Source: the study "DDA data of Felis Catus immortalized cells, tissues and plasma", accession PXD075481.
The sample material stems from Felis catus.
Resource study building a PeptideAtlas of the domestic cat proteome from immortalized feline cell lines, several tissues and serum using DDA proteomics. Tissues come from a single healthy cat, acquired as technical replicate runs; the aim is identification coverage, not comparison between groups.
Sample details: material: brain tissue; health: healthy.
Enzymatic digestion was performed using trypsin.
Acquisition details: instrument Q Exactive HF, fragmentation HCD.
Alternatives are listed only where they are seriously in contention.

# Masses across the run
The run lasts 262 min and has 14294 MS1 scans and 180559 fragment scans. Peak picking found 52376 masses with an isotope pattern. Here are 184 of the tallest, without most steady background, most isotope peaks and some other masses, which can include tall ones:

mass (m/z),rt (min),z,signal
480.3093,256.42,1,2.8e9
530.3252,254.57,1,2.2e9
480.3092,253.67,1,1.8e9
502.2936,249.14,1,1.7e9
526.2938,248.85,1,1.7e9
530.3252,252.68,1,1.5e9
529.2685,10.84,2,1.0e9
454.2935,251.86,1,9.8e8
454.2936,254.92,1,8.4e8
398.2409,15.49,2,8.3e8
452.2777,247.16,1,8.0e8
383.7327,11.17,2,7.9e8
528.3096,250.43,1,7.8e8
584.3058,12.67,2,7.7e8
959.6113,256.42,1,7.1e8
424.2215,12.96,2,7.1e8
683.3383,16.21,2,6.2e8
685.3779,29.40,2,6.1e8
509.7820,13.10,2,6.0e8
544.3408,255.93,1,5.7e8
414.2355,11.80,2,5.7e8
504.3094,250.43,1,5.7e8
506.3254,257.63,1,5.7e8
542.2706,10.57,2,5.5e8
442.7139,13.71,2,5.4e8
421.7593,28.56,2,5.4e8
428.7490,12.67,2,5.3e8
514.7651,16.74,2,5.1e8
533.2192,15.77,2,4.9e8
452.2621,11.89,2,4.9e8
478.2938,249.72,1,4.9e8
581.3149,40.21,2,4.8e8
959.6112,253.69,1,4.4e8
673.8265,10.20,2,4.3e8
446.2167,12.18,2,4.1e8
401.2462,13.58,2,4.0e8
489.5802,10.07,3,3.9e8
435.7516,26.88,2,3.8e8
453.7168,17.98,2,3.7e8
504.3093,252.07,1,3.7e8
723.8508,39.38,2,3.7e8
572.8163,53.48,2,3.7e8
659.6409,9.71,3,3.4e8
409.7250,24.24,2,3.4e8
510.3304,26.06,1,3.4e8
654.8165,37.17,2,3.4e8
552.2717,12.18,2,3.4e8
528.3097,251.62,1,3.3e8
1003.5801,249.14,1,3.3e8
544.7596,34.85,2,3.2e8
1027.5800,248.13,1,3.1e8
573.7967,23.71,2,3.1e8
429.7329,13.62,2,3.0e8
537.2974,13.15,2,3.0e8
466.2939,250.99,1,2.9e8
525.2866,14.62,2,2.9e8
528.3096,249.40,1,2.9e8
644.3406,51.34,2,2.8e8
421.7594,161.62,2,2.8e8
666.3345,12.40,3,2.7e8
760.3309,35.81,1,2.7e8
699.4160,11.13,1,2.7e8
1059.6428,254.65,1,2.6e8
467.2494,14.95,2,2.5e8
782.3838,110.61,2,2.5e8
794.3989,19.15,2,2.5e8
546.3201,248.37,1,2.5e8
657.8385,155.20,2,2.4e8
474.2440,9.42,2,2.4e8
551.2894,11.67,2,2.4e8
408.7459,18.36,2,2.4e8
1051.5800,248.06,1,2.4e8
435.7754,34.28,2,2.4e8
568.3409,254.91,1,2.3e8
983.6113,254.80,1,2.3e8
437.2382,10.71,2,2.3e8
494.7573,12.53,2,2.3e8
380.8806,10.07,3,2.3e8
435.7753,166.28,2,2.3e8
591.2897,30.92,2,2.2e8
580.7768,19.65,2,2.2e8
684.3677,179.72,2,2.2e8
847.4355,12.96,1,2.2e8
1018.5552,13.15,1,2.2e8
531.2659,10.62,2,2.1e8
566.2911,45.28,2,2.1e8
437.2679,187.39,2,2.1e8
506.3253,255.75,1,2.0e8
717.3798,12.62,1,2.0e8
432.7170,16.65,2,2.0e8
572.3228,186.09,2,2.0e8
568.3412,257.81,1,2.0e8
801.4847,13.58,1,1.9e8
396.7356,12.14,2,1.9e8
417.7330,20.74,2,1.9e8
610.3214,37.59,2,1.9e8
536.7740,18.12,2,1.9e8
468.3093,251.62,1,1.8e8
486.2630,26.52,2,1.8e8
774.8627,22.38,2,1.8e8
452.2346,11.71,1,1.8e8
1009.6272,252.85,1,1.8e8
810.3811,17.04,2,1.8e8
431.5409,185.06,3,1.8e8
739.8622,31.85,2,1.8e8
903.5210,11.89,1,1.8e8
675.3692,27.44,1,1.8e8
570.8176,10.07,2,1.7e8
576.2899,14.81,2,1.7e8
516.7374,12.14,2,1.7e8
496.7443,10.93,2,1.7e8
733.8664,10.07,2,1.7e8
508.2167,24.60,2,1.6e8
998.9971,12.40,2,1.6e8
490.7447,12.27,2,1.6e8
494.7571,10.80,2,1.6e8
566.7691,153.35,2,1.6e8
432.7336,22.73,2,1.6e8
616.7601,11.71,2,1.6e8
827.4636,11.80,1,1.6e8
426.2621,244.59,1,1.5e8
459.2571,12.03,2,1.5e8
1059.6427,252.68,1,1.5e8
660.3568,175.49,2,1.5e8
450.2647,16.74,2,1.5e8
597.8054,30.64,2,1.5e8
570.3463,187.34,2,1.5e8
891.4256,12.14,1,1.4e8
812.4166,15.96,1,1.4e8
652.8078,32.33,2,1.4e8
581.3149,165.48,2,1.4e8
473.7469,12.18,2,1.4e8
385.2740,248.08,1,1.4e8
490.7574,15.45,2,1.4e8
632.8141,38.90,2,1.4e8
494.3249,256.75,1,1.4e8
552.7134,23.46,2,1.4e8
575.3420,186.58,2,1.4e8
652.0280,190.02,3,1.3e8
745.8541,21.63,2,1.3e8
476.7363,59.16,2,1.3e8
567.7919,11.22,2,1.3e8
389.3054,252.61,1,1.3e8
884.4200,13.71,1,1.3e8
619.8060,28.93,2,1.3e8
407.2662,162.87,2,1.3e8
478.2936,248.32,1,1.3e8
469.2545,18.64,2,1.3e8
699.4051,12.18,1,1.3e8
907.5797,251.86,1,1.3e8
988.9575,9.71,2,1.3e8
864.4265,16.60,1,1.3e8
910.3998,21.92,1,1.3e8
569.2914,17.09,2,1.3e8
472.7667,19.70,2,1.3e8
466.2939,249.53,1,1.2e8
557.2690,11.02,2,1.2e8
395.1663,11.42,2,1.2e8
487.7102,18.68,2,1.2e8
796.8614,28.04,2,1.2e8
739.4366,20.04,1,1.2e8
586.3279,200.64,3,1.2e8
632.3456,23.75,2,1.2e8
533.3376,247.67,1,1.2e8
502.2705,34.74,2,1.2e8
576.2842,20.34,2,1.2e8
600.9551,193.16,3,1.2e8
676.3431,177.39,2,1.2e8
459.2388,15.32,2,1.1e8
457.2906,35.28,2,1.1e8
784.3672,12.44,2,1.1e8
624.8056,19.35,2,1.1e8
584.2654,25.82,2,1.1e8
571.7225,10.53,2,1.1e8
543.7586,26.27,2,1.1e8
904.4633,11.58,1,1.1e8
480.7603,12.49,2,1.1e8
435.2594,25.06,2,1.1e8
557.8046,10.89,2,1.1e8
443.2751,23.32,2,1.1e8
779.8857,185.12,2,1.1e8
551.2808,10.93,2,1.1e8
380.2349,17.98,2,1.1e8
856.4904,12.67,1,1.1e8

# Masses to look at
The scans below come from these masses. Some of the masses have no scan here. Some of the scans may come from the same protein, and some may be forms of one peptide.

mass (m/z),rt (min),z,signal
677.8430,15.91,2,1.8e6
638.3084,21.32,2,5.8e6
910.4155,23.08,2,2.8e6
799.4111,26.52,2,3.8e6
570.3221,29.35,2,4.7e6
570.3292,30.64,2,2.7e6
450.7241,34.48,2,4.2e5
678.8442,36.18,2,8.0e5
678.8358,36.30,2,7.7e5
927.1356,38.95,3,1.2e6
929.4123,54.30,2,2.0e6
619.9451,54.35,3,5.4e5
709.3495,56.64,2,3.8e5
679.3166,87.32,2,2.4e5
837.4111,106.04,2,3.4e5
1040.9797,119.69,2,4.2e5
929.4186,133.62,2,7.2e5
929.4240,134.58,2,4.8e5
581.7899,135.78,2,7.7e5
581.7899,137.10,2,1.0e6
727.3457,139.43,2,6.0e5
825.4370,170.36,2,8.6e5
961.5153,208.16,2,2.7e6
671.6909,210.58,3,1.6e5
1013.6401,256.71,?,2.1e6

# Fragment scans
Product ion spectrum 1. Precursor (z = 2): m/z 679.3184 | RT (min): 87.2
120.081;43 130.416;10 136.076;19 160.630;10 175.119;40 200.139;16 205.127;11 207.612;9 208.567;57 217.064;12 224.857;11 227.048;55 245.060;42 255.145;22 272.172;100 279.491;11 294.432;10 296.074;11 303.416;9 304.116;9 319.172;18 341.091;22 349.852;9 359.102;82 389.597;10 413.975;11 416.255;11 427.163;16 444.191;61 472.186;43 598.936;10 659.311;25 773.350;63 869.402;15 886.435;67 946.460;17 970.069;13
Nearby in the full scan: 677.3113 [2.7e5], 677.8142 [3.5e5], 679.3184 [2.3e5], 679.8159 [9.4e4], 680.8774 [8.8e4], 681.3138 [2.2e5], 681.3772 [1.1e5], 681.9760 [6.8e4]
Call: C[Pyro-carbamidomethyl]TNILNSNGEPR
Conf.: medium
Other candidates: none found
Matched peaks: 175.119 [y1]; 272.172 [y2]; 659.311 [y6]; 773.350 [y7]; 886.435 [y8]; 245.060 [b2]; 359.102 [b3]; 472.186 [b4]; 255.145 [y2-NH3]; 227.048 [b2-H2O]; 341.091 [b3-H2O]; 217.064 [a2]; 444.191 [a4]

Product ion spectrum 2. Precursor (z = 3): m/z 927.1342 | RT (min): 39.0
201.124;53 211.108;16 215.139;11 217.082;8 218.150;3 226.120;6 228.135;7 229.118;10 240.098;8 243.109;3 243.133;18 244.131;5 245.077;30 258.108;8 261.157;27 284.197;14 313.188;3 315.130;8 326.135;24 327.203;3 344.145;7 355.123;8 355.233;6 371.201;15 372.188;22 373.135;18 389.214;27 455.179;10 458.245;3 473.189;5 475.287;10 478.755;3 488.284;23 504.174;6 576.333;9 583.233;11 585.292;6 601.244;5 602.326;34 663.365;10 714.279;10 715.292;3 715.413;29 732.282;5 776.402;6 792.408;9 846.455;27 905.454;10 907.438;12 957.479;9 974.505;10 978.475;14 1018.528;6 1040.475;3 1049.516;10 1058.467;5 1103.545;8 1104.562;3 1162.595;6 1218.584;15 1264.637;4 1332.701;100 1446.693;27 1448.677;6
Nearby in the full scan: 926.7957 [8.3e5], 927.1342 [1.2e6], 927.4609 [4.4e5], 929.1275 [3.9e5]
Call: no confident match

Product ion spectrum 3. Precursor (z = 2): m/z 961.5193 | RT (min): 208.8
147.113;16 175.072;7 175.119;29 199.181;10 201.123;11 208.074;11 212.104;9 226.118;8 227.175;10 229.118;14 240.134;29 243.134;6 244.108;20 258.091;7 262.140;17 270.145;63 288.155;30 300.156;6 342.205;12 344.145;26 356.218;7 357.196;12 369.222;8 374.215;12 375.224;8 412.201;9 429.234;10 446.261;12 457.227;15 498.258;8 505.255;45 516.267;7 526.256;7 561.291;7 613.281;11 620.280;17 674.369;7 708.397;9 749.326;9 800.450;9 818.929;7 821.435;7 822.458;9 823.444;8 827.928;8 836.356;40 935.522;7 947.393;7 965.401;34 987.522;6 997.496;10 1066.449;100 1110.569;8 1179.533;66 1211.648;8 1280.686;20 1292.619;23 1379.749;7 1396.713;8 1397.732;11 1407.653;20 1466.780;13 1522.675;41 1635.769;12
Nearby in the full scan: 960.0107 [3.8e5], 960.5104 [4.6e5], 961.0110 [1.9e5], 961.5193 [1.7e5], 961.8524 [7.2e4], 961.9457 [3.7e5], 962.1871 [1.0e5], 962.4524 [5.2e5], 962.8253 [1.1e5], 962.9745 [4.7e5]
Call: WGIVSVGLISSDFTTALR
Conf.: fairly high
Other candidates: none found
Matched peaks: 175.119 [y1]; 708.397 [y6]; 823.444 [y7]; 997.496 [y9]; 1110.569 [y10]; 1280.686 [y12]; 1379.749 [y13]; 1466.780 [y14]; 244.108 [b2]; 357.196 [b3]
Further peaks fit a co-eluting peptide: SSLLDDLLTESEDMAQR (2+), giving 175.072 [b2]; 288.155 [b3]; 374.215 [y3]; 505.255 [y4]; 516.267 [b5]; 620.280 [y5]; 749.326 [y6]; 836.356 [y7]; 965.401 [y8]; 1066.449 [y9]; 1179.533 [y10]; 1292.619 [y11]; 1407.653 [y12]; 1522.675 [y13]

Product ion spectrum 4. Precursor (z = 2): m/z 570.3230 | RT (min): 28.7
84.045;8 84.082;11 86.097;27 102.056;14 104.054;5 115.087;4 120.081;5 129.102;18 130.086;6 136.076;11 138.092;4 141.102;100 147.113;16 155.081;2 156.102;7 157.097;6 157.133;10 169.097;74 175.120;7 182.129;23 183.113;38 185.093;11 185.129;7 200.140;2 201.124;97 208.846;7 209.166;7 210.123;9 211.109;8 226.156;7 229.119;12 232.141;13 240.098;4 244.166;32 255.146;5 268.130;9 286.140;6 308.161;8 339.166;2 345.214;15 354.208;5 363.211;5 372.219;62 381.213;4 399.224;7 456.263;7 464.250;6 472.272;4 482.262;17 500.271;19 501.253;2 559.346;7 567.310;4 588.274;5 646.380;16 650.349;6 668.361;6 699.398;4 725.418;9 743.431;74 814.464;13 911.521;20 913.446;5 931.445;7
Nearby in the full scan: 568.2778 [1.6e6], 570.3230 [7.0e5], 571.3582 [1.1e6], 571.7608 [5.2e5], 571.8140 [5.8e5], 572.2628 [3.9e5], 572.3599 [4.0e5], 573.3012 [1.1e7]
Call: EVPAPSTLTPK
Conf.: high
Other candidates: none found
Matched peaks: 147.113 [y1]; 244.166 [y2]; 345.214 [y3]; 559.346 [y5]; 646.380 [y6]; 743.431 [y7]; 372.219 [y7++]; 814.464 [y8]; 911.521 [y9]; 456.263 [y9++]; 229.119 [b2]; 129.102 [y1-H2O]; 130.086 [y1-NH3]; 226.156 [y2-H2O]; 725.418 [y7-H2O]; 363.211 [y7-H2O++]; 399.224 [y8-NH3++]; 211.109 [b2-H2O]; 308.161 [b3-H2O]; 102.056 [a1]; 201.124 [a2]; 141.102 [int PA-CO]; 157.097 [int PS-CO]; 169.097 [int PA]; 185.093 [int PS]; 268.130 [int PST-H2O]; 286.140 [int PST]; 500.271 [int PSTLT]; 84.045 [E-H2O immonium]; 84.082 [K-NH3 immonium]; 86.097 [L/I immonium]

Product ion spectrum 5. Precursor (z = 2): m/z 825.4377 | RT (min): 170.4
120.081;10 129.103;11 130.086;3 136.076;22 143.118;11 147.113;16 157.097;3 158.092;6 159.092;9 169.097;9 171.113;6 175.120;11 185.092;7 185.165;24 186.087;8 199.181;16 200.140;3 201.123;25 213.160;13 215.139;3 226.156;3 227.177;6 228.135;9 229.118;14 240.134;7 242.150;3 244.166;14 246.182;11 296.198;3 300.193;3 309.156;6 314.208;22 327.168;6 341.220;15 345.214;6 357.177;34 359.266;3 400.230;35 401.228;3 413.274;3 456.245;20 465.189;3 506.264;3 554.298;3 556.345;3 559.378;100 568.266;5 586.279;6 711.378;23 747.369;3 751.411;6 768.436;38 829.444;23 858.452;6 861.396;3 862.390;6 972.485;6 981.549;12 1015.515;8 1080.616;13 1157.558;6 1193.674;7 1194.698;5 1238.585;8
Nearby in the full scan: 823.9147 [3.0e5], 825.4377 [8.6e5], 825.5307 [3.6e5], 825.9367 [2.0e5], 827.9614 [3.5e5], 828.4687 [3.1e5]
Call: VLTTGYWPTQSATPK
Conf.: fairly high
Other candidates: none found
Matched peaks: 147.113 [y1]; 244.166 [y2]; 345.214 [y3]; 829.444 [y8]; 1015.515 [y9]; 213.160 [b2]; 314.208 [b3]; 129.103 [y1-H2O]; 130.086 [y1-NH3]; 226.156 [y2-H2O]; 296.198 [b3-H2O]; 185.165 [a2]; 309.156 [int PTQ-H2O]; 327.168 [int PTQ]; 357.177 [int SATP]; 136.076 [Y immonium]; 159.092 [W immonium]

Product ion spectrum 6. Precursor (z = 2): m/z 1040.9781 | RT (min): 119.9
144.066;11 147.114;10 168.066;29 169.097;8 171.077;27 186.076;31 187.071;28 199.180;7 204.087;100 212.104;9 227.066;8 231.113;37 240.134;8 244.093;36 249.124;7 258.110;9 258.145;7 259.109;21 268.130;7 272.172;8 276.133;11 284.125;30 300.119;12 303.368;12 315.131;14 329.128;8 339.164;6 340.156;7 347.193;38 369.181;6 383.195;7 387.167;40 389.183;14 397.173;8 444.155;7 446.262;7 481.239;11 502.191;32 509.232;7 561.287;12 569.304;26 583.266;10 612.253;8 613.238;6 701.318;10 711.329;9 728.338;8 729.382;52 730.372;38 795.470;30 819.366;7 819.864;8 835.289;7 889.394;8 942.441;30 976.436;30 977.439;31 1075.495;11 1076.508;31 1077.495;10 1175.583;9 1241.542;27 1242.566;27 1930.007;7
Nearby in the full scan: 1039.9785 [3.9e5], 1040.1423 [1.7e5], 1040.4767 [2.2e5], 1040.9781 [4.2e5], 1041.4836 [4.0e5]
Call: none found
Several fragments fit a peptide of similar m/z: EFQDAGEQVVSC[Carbamidomethyl]PADVAEK (2+), giving 147.114 [y1]; 347.193 [y3]; 446.262 [y4]; 561.287 [y5]; 729.382 [y7]; 976.436 [y9]

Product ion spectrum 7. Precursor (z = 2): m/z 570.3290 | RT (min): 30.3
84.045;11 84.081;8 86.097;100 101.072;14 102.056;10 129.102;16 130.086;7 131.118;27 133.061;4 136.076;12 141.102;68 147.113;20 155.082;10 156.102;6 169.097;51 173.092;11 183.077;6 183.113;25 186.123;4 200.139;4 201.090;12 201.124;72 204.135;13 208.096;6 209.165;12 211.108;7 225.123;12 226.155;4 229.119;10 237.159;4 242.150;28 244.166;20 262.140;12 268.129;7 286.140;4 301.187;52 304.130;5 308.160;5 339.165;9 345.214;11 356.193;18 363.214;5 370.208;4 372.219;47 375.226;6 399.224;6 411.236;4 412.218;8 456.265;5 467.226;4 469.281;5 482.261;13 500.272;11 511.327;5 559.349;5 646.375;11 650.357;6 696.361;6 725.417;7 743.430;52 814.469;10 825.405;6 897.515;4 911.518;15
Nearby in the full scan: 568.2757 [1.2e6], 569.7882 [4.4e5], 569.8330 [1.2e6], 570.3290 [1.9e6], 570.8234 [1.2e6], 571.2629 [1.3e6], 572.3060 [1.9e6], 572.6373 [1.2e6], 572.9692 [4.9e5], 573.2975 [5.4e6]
Same precursor as scan 4, but 2 min later. Shared peaks include that scan's y3, y5, y6, y7, y7++, y8, y9 and y9++.
Call: EVPAPSTLTPK
Conf.: fairly high
Other candidates: none found
Matched peaks: 147.113 [y1]; 244.166 [y2]; 345.214 [y3]; 559.349 [y5]; 646.375 [y6]; 743.430 [y7]; 372.219 [y7++]; 814.469 [y8]; 911.518 [y9]; 456.265 [y9++]; 229.119 [b2]; 129.102 [y1-H2O]; 130.086 [y1-NH3]; 226.155 [y2-H2O]; 725.417 [y7-H2O]; 363.214 [y7-H2O++]; 399.224 [y8-NH3++]; 211.108 [b2-H2O]; 308.160 [b3-H2O]; 102.056 [a1]; 201.124 [a2]; 141.102 [int PA-CO]; 169.097 [int PA]; 268.129 [int PST-H2O]; 286.140 [int PST]; 500.272 [int PSTLT]; 84.045 [E-H2O immonium]; 84.081 [K-NH3 immonium]; 86.097 [L/I immonium]
Further peaks fit a co-eluting peptide: LQNLQLQPGK (2+), giving 204.135 [y2]; 242.150 [b2]; 301.187 [y3]; 356.193 [b3]; 469.281 [b4]; 897.515 [y8]

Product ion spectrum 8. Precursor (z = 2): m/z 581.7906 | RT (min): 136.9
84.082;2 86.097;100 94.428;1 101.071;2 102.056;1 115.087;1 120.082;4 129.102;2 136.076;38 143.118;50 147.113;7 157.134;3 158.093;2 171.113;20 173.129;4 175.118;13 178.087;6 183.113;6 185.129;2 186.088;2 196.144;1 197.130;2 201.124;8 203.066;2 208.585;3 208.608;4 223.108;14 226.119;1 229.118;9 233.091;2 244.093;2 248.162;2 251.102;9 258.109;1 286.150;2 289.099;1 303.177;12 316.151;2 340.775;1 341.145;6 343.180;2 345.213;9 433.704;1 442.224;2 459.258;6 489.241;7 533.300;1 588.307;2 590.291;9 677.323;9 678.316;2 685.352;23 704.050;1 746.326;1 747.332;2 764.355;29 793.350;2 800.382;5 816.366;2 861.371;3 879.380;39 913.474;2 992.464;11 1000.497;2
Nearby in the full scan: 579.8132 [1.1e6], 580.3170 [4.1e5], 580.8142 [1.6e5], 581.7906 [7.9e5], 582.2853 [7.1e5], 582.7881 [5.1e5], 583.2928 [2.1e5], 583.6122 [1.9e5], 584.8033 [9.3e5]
Call: GIIDSSTGEQR
Conf.: high
Other candidates: none found
Matched peaks: 175.118 [y1]; 303.177 [y2]; 489.241 [y4]; 590.291 [y5]; 677.323 [y6]; 764.355 [y7]; 879.380 [y8]; 992.464 [y9]; 171.113 [b2]; 158.093 [y1-NH3]; 286.150 [y2-NH3]; 747.332 [y7-NH3]; 861.371 [y8-H2O]; 143.118 [a2]; 201.124 [int ID-CO]; 203.066 [int DS]; 229.118 [int ID]; 258.109 [int EQ]; 316.151 [int IDS]; 86.097 [L/I immonium]; 101.071 [Q immonium]; 102.056 [E immonium]

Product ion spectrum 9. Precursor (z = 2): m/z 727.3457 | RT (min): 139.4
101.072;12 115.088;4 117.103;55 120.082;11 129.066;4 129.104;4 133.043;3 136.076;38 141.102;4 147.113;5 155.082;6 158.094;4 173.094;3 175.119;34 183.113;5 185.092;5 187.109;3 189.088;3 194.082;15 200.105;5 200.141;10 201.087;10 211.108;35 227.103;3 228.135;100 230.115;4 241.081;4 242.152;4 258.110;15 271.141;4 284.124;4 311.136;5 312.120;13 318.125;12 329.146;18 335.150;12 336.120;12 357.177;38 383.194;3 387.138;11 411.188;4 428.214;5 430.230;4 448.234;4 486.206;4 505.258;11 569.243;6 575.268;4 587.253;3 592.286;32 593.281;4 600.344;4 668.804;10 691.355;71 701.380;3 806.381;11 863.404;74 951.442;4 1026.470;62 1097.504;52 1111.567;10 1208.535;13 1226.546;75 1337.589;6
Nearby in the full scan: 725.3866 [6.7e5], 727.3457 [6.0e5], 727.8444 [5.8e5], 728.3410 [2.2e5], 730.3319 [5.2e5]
Call: VQEAYGDVSGLC[Carbamidomethyl]R
Conf.: high
Other candidates: none found
Matched peaks: 175.119 [y1]; 335.150 [y2]; 448.234 [y3]; 505.258 [y4]; 592.286 [y5]; 691.355 [y6]; 806.381 [y7]; 863.404 [y8]; 1026.470 [y9]; 1097.504 [y10]; 1226.546 [y11]; 228.135 [b2]; 357.177 [b3]; 428.214 [b4]; 158.094 [y1-NH3]; 318.125 [y2-NH3]; 1208.535 [y11-H2O]; 1337.589 [y12-NH3]; 668.804 [y12-H2O++]; 211.108 [b2-NH3]; 411.188 [b4-NH3]; 200.141 [a2]; 187.109 [int VS]; 201.087 [int EA]; 230.115 [int QE-CO]; 258.110 [int QE]; 311.136 [int QEA-H2O]; 329.146 [int QEA]; 336.120 [int YGD]; 101.072 [Q immonium]; 133.043 [C(cam) immonium]; 136.076 [Y immonium]

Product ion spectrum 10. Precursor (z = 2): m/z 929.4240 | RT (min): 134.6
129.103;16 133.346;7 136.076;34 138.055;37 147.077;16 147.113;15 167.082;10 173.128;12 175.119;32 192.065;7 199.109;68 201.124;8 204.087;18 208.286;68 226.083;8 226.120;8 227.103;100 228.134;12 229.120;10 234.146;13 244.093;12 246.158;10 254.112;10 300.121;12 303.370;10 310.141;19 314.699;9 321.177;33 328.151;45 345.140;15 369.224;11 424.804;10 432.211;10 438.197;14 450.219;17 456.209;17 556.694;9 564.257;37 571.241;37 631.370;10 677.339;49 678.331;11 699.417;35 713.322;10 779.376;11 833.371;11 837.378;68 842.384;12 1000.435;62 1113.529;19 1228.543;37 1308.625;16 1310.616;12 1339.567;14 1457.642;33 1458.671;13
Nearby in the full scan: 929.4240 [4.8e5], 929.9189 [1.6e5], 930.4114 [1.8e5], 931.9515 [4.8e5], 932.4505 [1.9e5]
Call: SSPETQDLYC[Carbamidomethyl]LNESSK
Conf.: high
Other candidates: none found
Matched peaks: 147.113 [y1]; 234.146 [y2]; 321.177 [y3]; 450.219 [y4]; 564.257 [y5]; 677.339 [y6]; 837.378 [y7]; 1000.435 [y8]; 1113.529 [y9]; 1228.543 [y10]; 1457.642 [y12]; 842.384 [y14++]; 129.103 [y1-H2O]; 432.211 [y4-H2O]; 1339.567 [y11-NH3]; 833.371 [y14-H2O++]; 254.112 [b3-H2O]; 147.077 [a2]; 310.141 [int PET-H2O]; 328.151 [int PET]; 345.140 [int TQD]; 456.209 [int PETQ]; 136.076 [Y immonium]

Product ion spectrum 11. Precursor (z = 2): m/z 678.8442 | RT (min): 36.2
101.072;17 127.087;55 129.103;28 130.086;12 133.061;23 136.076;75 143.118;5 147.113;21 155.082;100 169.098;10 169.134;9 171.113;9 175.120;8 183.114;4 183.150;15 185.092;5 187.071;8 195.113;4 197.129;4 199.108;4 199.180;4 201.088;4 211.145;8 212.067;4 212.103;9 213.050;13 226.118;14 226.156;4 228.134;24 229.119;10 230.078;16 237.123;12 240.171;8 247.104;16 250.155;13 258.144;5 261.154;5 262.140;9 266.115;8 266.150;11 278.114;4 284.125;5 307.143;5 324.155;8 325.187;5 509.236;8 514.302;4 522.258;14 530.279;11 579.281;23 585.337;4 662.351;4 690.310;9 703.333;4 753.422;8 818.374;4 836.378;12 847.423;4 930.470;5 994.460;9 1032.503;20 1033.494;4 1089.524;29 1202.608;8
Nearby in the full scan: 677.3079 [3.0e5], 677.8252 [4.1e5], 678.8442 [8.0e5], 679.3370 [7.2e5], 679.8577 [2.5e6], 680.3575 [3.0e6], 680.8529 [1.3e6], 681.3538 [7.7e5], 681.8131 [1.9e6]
Call: GPIGPVEQGPYDK
Conf.: high
Other candidates: none found
Matched peaks: 147.113 [y1]; 262.140 [y2]; 522.258 [y4]; 579.281 [y5]; 836.378 [y7]; 1032.503 [y9]; 1089.524 [y10]; 1202.608 [y11]; 155.082 [b2]; 325.187 [b4]; 129.103 [y1-H2O]; 130.086 [y1-NH3]; 690.310 [y6-NH3]; 818.374 [y7-H2O]; 250.155 [b3-H2O]; 127.087 [a2]; 240.171 [a3]; 143.118 [int IG-CO]; 169.134 [int PV-CO]; 171.113 [int IG]; 183.150 [int PI-CO]; 197.129 [int PV]; 211.145 [int PI]; 229.119 [int VE]; 101.072 [Q immonium]; 136.076 [Y immonium]

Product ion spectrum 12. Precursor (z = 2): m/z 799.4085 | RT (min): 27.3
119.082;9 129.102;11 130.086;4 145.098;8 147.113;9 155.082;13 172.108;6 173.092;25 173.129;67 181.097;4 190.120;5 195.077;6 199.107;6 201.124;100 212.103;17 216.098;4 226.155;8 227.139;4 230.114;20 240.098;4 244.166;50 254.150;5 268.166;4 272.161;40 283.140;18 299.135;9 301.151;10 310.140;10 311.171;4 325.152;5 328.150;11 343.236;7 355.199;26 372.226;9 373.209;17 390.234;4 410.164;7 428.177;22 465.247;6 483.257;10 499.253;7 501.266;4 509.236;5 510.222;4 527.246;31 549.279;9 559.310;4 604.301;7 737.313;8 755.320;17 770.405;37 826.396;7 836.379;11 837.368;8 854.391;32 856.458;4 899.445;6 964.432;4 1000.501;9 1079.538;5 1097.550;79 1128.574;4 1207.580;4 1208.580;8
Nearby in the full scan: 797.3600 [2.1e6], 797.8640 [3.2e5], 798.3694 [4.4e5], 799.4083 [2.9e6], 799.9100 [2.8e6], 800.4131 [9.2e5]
Call: SLATQPTEPNSEVPK
Conf.: high
Other candidates: none found
Matched peaks: 147.113 [y1]; 244.166 [y2]; 343.236 [y3]; 559.310 [y5]; 770.405 [y7]; 899.445 [y8]; 1000.501 [y9]; 1097.550 [y10]; 549.279 [y10++]; 201.124 [b2]; 272.161 [b3]; 373.209 [b4]; 501.266 [b5]; 129.102 [y1-H2O]; 130.086 [y1-NH3]; 226.155 [y2-H2O]; 227.139 [y2-NH3]; 1079.538 [y10-H2O]; 1208.580 [y11-NH3]; 604.301 [y11-H2O++]; 254.150 [b3-H2O]; 355.199 [b4-H2O]; 483.257 [b5-H2O]; 173.129 [a2]; 145.098 [int AT-CO]; 155.082 [int AT-H2O]; 173.092 [int AT]; 181.097 [int PT-H2O]; 199.107 [int PT]; 212.103 [int PN]; 230.114 [int TQ]; 283.140 [int ATQ-H2O]; 299.135 [int PNS]; 301.151 [int ATQ]; 310.140 [int PTE-H2O]; 328.150 [int PTE]; 428.177 [int EPNS]; 527.246 [int PNSEV]

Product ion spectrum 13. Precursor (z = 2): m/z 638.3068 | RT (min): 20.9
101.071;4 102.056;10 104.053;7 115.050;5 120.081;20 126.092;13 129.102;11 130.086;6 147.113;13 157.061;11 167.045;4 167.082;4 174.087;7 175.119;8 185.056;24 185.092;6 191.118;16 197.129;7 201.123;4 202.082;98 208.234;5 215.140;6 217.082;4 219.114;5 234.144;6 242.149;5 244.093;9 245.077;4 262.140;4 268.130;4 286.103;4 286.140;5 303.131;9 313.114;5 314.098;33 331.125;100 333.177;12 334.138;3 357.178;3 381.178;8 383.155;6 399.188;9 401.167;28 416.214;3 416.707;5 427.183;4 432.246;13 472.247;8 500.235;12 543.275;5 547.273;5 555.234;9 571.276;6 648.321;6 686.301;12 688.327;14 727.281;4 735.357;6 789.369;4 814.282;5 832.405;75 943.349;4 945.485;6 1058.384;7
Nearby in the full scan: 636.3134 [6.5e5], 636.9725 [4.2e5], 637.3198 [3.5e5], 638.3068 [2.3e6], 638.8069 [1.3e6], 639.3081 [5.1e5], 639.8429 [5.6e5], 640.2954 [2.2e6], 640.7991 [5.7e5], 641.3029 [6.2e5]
Call: SNEIPSTDVADK
Conf.: high
Other candidates: none found
Matched peaks: 147.113 [y1]; 262.140 [y2]; 333.177 [y3]; 432.246 [y4]; 547.273 [y5]; 648.321 [y6]; 735.357 [y7]; 832.405 [y8]; 416.707 [y8++]; 945.485 [y9]; 202.082 [b2]; 331.125 [b3]; 129.102 [y1-H2O]; 130.086 [y1-NH3]; 185.056 [b2-NH3]; 313.114 [b3-H2O]; 314.098 [b3-NH3]; 427.183 [b4-NH3]; 174.087 [a2]; 303.131 [a3]; 167.082 [int PS-H2O]; 185.092 [int PS]; 217.082 [int TD]; 244.093 [int NE]; 268.130 [int PST-H2O]; 286.140 [int PST]; 357.178 [int NEI]; 401.167 [int PSTD]; 500.235 [int PSTDV]; 571.276 [int PSTDVA]; 102.056 [E immonium]

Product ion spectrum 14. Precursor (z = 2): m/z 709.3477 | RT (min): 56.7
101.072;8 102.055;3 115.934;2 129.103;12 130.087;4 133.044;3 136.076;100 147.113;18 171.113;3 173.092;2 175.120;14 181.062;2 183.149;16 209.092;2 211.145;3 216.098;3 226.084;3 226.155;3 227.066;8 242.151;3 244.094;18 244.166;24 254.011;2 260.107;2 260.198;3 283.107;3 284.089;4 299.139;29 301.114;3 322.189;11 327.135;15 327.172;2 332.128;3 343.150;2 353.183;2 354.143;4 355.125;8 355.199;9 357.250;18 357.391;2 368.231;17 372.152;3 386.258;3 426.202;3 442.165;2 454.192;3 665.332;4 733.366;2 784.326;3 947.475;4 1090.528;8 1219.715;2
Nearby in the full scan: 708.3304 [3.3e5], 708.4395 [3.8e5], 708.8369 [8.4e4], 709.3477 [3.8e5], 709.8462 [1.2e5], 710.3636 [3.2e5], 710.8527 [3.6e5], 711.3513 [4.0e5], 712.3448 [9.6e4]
Call: QDGAVAMEMQPLK
Conf.: high
Other candidates: none found
Matched peaks: 147.113 [y1]; 260.198 [y2]; 357.250 [y3]; 947.475 [y8]; 244.094 [b2]; 301.114 [b3]; 372.152 [b4]; 129.103 [y1-H2O]; 130.087 [y1-NH3]; 226.084 [b2-H2O]; 227.066 [b2-NH3]; 283.107 [b3-H2O]; 284.089 [b3-NH3]; 354.143 [b4-H2O]; 355.125 [b4-NH3]; 454.192 [b5-NH3]; 784.326 [b8-H2O]; 101.072 [a1]; 216.098 [a2]; 242.151 [int AVA]; 332.128 [int AME]; 102.055 [E immonium]

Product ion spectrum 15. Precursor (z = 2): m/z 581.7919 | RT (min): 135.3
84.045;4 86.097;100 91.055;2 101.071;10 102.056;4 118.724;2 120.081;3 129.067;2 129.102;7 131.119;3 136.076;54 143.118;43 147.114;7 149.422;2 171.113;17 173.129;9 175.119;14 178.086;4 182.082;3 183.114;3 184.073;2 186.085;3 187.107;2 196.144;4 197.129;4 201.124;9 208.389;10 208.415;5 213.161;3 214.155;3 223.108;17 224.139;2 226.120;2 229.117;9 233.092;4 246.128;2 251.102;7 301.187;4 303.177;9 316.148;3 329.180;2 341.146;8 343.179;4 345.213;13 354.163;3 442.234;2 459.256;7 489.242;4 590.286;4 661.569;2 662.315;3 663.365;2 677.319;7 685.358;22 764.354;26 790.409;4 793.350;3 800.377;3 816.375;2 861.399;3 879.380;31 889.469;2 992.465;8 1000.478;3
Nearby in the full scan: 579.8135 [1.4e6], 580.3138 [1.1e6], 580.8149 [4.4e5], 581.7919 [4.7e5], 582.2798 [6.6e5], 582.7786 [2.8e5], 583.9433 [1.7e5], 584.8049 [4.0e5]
Same precursor as scan 8, but 2 min earlier. Shared peaks include scan 8's y1, y2, y4, y5, y6, y7, y8 and y9.
Call: GIIDSSTGEQR
Conf.: high
Other candidates: none found
Matched peaks: 175.119 [y1]; 303.177 [y2]; 489.242 [y4]; 590.286 [y5]; 677.319 [y6]; 764.354 [y7]; 879.380 [y8]; 992.465 [y9]; 171.113 [b2]; 143.118 [a2]; 201.124 [int ID-CO]; 229.117 [int ID]; 316.148 [int IDS]; 84.045 [E-H2O immonium]; 86.097 [L/I immonium]; 101.071 [Q immonium]; 102.056 [E immonium]

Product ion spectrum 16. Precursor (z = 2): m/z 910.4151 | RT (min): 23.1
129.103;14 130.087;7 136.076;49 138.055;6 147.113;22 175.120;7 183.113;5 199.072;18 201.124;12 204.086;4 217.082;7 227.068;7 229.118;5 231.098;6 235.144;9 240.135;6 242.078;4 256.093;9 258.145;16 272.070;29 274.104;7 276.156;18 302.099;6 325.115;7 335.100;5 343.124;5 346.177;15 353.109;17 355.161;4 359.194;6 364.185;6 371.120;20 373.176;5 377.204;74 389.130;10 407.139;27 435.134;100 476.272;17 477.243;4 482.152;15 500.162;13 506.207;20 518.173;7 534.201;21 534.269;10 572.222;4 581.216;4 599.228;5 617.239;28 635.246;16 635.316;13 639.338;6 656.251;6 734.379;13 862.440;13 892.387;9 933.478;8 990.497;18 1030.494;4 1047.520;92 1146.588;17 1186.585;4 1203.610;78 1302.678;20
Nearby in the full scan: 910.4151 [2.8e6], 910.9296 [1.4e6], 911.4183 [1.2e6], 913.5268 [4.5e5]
Call: EDGSEVGVGGAQVTGSNTR
Conf.: fairly high
Other candidates: none found
Matched peaks: 175.120 [y1]; 477.243 [y4]; 534.269 [y5]; 635.316 [y6]; 734.379 [y7]; 862.440 [y8]; 933.478 [y9]; 990.497 [y10]; 1047.520 [y11]; 1146.588 [y12]; 1203.610 [y13]; 1302.678 [y14]; 302.099 [b3]; 389.130 [b4]; 518.173 [b5]; 617.239 [b6]; 1030.494 [y11-NH3]; 1186.585 [y13-NH3]; 227.068 [b2-H2O]; 371.120 [b4-H2O]; 500.162 [b5-H2O]; 599.228 [b6-H2O]; 656.251 [b7-H2O]; 217.082 [a2]; 274.104 [a3]; 183.113 [int VT-H2O]; 201.124 [int VT]; 229.118 [int EV]; 240.135 [int VTG-H2O]; 258.145 [int VTG]

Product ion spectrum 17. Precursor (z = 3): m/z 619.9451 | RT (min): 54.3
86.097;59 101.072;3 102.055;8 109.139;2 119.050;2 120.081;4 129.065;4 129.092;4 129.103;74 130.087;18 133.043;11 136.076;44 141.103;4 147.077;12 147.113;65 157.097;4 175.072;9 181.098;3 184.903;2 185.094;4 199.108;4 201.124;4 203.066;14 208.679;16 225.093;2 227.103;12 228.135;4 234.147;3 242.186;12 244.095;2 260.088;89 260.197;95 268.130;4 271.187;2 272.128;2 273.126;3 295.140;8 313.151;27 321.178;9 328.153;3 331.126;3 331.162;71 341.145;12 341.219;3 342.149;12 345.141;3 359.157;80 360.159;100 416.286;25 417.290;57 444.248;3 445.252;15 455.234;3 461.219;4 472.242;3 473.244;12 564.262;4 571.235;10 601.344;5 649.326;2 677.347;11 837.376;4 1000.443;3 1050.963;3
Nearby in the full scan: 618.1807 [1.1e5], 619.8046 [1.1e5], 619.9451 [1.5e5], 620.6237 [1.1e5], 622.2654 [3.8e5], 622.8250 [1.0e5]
Same neutral mass as scan 10, at another charge, but 80 min earlier. Shared peaks include that scan's y1, y2, y3, y5, y6, y7 and y8.
Call: SSPETQDLYC[Carbamidomethyl]LNESSK
Conf.: high
Other candidates: none found
Matched peaks: 147.113 [y1]; 234.147 [y2]; 321.178 [y3]; 564.262 [y5]; 677.347 [y6]; 837.376 [y7]; 1000.443 [y8]; 175.072 [b2]; 272.128 [b3]; 129.103 [y1-H2O]; 130.087 [y1-NH3]; 147.077 [a2]; 328.153 [int PET]; 331.126 [int NES]; 341.145 [int ETQ-H2O]; 345.141 [int TQD]; 359.157 [int ETQ]; 571.235 [int PETQD]; 86.097 [L/I immonium]; 101.072 [Q immonium]; 102.055 [E immonium]; 133.043 [C(cam) immonium]; 136.076 [Y immonium]

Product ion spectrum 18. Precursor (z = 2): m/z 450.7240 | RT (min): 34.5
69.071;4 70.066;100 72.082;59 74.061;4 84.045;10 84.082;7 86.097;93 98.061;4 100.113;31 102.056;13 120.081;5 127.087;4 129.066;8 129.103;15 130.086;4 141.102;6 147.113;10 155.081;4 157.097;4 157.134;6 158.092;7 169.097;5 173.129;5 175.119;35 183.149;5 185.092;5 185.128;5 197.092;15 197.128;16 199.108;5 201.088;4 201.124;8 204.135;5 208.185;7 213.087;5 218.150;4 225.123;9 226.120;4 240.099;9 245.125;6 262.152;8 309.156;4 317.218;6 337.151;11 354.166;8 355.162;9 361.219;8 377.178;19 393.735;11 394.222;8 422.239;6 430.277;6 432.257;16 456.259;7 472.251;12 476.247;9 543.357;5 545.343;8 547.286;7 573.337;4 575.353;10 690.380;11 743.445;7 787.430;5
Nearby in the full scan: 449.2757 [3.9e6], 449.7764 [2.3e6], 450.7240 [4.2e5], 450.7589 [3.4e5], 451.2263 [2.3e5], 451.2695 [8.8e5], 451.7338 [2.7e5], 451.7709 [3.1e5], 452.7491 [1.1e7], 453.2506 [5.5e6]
Call: [Gln->pyro-Glu]-QLEAVSDR
Conf.: high
Other candidates: none found
Matched peaks: 175.119 [y1]; 377.178 [y3]; 476.247 [y4]; 547.286 [y5]; 225.123 [b2]; 354.166 [b3]; 158.092 [y1-NH3]; 84.045 [a1]; 197.128 [a2]; 72.082 [V immonium]; 86.097 [L/I immonium]; 102.056 [E immonium]

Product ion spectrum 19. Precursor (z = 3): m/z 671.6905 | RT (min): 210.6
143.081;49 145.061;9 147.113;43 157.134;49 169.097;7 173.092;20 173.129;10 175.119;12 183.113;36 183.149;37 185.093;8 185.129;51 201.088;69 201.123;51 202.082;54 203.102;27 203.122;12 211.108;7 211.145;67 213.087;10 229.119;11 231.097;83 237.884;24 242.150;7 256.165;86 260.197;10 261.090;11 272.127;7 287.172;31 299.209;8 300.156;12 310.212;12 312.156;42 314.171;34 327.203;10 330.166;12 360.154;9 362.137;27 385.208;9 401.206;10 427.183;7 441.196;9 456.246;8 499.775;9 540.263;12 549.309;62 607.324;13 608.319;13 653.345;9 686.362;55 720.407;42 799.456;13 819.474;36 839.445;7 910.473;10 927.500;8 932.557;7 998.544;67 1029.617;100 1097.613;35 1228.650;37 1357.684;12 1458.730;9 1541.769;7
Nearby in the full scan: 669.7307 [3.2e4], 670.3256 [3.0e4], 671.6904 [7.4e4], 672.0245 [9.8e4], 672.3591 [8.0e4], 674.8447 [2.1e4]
Call: AALAEVTEMVAQLHGTMIK
Conf.: high
Other candidates: none found
Matched peaks: 147.113 [y1]; 260.197 [y2]; 549.309 [y5]; 686.362 [y6]; 799.456 [y7]; 927.500 [y8]; 998.544 [y9]; 499.775 [y9++]; 1097.613 [y10]; 1228.650 [y11]; 1357.684 [y12]; 1458.730 [y13]; 143.081 [b2]; 256.165 [b3]; 327.203 [b4]; 456.246 [b5]; 910.473 [y8-NH3]; 299.209 [a4]; 300.156 [int AEV]; 312.156 [int EVT-H2O]; 314.171 [int LAE]; 330.166 [int EVT]; 362.137 [int TEM]; 385.208 [int ALAE]

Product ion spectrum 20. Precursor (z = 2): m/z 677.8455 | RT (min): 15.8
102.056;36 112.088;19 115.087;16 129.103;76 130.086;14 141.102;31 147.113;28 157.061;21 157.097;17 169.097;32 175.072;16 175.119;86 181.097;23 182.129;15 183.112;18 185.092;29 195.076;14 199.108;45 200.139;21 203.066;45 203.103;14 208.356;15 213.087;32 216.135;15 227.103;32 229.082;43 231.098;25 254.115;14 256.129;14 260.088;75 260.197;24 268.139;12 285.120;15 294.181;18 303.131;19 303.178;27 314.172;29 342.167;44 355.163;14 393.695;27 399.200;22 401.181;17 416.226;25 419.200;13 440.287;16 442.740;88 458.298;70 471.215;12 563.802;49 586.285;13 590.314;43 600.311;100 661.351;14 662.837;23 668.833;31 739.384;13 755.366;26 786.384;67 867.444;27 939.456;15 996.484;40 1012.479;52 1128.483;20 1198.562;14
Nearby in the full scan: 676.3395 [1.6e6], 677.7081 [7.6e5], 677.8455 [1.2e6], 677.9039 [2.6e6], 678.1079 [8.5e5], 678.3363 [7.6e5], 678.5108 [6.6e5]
Call: [Acetyl]-GEIEQRPSPGSR
Conf.: high
Other candidates: none found
Matched peaks: 175.119 [y1]; 416.226 [y4]; 600.311 [y6]; 442.740 [y8++]; 563.802 [y10++]; 229.082 [b2]; 342.167 [b3]; 755.366 [b6]; 939.456 [b8]; 399.200 [y4-NH3]; 739.384 [y7-NH3]; 867.444 [y8-NH3]; 996.484 [y9-NH3]; 314.172 [a3]; 668.833 [precursor-H2O++]; 102.056 [E immonium]; 112.088 [R-NH3 immonium]

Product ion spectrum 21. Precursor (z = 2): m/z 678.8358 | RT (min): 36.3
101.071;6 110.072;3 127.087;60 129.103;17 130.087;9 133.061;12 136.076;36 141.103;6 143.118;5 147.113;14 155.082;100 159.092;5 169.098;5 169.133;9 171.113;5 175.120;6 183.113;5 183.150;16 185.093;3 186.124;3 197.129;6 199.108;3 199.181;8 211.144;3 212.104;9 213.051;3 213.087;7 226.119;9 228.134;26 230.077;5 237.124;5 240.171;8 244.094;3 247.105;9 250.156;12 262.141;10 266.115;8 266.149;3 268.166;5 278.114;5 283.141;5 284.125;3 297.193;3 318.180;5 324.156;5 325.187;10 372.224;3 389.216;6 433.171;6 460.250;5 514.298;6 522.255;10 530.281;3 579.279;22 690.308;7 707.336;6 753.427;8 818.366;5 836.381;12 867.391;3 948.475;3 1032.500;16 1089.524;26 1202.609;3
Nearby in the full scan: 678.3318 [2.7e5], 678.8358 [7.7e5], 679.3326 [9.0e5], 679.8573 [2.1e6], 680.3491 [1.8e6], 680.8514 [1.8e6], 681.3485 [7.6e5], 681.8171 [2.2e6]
The same precursor as scan 11 and at about the same time. The peaks in common include that scan's y1, y2, y4, y5, y7, y9, y10 and y11.
Call: GPIGPVEQGPYDK
Conf.: fairly high
Other candidates: none found
Matched peaks: 147.113 [y1]; 262.141 [y2]; 522.255 [y4]; 579.279 [y5]; 707.336 [y6]; 836.381 [y7]; 1032.500 [y9]; 1089.524 [y10]; 1202.609 [y11]; 155.082 [b2]; 268.166 [b3]; 325.187 [b4]; 129.103 [y1-H2O]; 130.087 [y1-NH3]; 690.308 [y6-NH3]; 818.366 [y7-H2O]; 250.156 [b3-H2O]; 127.087 [a2]; 240.171 [a3]; 297.193 [a4]; 143.118 [int IG-CO]; 169.133 [int PV-CO]; 171.113 [int IG]; 183.150 [int PI-CO]; 197.129 [int PV]; 211.144 [int PI]; 283.141 [int QGP]; 433.171 [int GPYD]; 101.071 [Q immonium]; 136.076 [Y immonium]

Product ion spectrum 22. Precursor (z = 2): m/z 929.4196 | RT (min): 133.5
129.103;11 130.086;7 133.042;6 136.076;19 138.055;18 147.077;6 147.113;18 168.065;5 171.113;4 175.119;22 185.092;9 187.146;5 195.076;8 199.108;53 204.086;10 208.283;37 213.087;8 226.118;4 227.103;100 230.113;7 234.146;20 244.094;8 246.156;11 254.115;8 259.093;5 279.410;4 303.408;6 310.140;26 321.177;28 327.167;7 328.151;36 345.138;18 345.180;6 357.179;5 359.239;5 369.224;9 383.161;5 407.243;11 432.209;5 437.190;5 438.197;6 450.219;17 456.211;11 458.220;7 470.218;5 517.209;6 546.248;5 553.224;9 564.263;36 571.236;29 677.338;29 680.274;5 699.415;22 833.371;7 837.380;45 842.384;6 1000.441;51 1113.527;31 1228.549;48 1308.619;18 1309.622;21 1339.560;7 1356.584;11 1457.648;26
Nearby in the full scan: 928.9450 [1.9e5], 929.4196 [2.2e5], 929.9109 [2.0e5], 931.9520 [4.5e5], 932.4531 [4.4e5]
The same precursor as scan 10. Recurring here: scan 10's y5, y6, y7, y8, y9, y10, y12 and y14++.
Call: SSPETQDLYC[Carbamidomethyl]LNESSK
Conf.: high
Other candidates: none found
Matched peaks: 147.113 [y1]; 234.146 [y2]; 321.177 [y3]; 450.219 [y4]; 564.263 [y5]; 677.338 [y6]; 837.380 [y7]; 1000.441 [y8]; 1113.527 [y9]; 1228.549 [y10]; 1457.648 [y12]; 842.384 [y14++]; 129.103 [y1-H2O]; 130.086 [y1-NH3]; 432.209 [y4-H2O]; 546.248 [y5-H2O]; 833.371 [y14-H2O++]; 254.115 [b3-H2O]; 383.161 [b4-H2O]; 147.077 [a2]; 185.092 [int SP]; 199.108 [int PE-CO]; 227.103 [int PE]; 230.113 [int TQ]; 244.094 [int QD]; 310.140 [int PET-H2O]; 328.151 [int PET]; 345.138 [int TQD]; 357.179 [int QDL]; 456.211 [int PETQ]; 517.209 [int C[Carbamidomethyl]LNE]; 571.236 [int PETQD]; 133.042 [C(cam) immonium]; 136.076 [Y immonium]

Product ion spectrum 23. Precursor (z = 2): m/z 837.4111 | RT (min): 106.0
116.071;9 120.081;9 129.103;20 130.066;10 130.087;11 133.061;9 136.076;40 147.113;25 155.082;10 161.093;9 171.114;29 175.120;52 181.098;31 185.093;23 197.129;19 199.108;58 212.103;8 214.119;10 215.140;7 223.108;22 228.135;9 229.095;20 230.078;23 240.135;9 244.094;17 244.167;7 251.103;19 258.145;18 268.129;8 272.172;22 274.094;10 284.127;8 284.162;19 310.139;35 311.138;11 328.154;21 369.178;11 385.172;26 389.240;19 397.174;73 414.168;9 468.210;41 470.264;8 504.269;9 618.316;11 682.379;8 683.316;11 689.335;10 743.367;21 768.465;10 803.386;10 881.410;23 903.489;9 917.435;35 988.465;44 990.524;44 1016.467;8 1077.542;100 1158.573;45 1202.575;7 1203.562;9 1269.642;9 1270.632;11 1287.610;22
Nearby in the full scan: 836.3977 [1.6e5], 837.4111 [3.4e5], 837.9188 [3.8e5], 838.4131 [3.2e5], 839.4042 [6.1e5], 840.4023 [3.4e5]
Call: TSPTEGLANNANDLEK
Conf.: high
Other candidates: none found
Matched peaks: 147.113 [y1]; 389.240 [y3]; 504.269 [y4]; 618.316 [y5]; 689.335 [y6]; 803.386 [y7]; 917.435 [y8]; 988.465 [y9]; 1158.573 [y11]; 1287.610 [y12]; 743.367 [y14++]; 129.103 [y1-H2O]; 130.087 [y1-NH3]; 268.129 [b3-H2O]; 369.178 [b4-H2O]; 161.093 [a2]; 258.145 [a3]; 385.172 [int PTEG]

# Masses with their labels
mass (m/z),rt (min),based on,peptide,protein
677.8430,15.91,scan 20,[Acetyl]-GEIEQRPSPGSR,FARP1
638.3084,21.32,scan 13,SNEIPSTDVADK,NTRK2
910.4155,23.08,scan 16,EDGSEVGVGGAQVTGSNTR,CUL3
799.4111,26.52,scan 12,SLATQPTEPNSEVPK,FARP1
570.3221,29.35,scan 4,EVPAPSTLTPK,ATP2B3
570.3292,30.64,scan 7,EVPAPSTLTPK,ATP2B3
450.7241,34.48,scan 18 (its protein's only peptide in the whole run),[Gln->pyro-Glu]-QLEAVSDR,COQ6 (rests on one peptide)
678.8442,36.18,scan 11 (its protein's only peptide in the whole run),GPIGPVEQGPYDK,CLCC1 (rests on one peptide)
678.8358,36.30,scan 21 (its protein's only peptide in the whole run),GPIGPVEQGPYDK,CLCC1 (rests on one peptide)
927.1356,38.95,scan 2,unassigned,-
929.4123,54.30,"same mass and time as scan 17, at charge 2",SSPETQDLYC[Carbamidomethyl]LNESSK,NTRK2
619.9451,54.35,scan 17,SSPETQDLYC[Carbamidomethyl]LNESSK,NTRK2
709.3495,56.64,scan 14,QDGAVAMEMQPLK,ATP2B3
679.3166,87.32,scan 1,C[Pyro-carbamidomethyl]TNILNSNGEPR (uncertain),"ATP2B3, if the peptide is right"
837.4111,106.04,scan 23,TSPTEGLANNANDLEK,ATP2B3
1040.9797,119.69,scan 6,unassigned,-
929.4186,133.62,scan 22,SSPETQDLYC[Carbamidomethyl]LNESSK,NTRK2
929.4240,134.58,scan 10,SSPETQDLYC[Carbamidomethyl]LNESSK,NTRK2
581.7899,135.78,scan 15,GIIDSSTGEQR,ATP2B3
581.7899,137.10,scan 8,GIIDSSTGEQR,ATP2B3
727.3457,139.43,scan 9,VQEAYGDVSGLC[Carbamidomethyl]R,ATP2B3
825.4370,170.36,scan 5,VLTTGYWPTQSATPK,CUL3
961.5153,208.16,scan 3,WGIVSVGLISSDFTTALR,BAX
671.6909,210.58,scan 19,AALAEVTEMVAQLHGTMIK,FARP1
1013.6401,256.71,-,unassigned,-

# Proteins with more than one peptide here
- Scans 4, 7, 8, 9, 14, 15 and 23: 5 peptides of Calcium-transporting ATPase (ATP2B3, A0ABI7VSG2). These scans cover residues 49-61, 65-80, 323-335, 497-507 and 776-786 of its 1168 residues. Scan 1 may belong here too.
- Scans 5 and 16: 2 peptides of Cullin family profile domain-containing protein (CUL3, A0ABI7YQJ3). These scans cover residues 542-556 and 605-623 of its 803 residues.
- Scans 10, 13, 17 and 22: 2 peptides of Tyrosine-protein kinase receptor (NTRK2, A0ABI7WL42). These scans cover residues 167-182 and 414-425 of its 838 residues.
- Scans 12, 19 and 20: 3 peptides of FERM, ARHGEF and pleckstrin domain-containing protein 1 (FARP1, A0ABI7YJ78). These scans cover residues 2-13, 373-387 and 713-731 of its 1056 residues.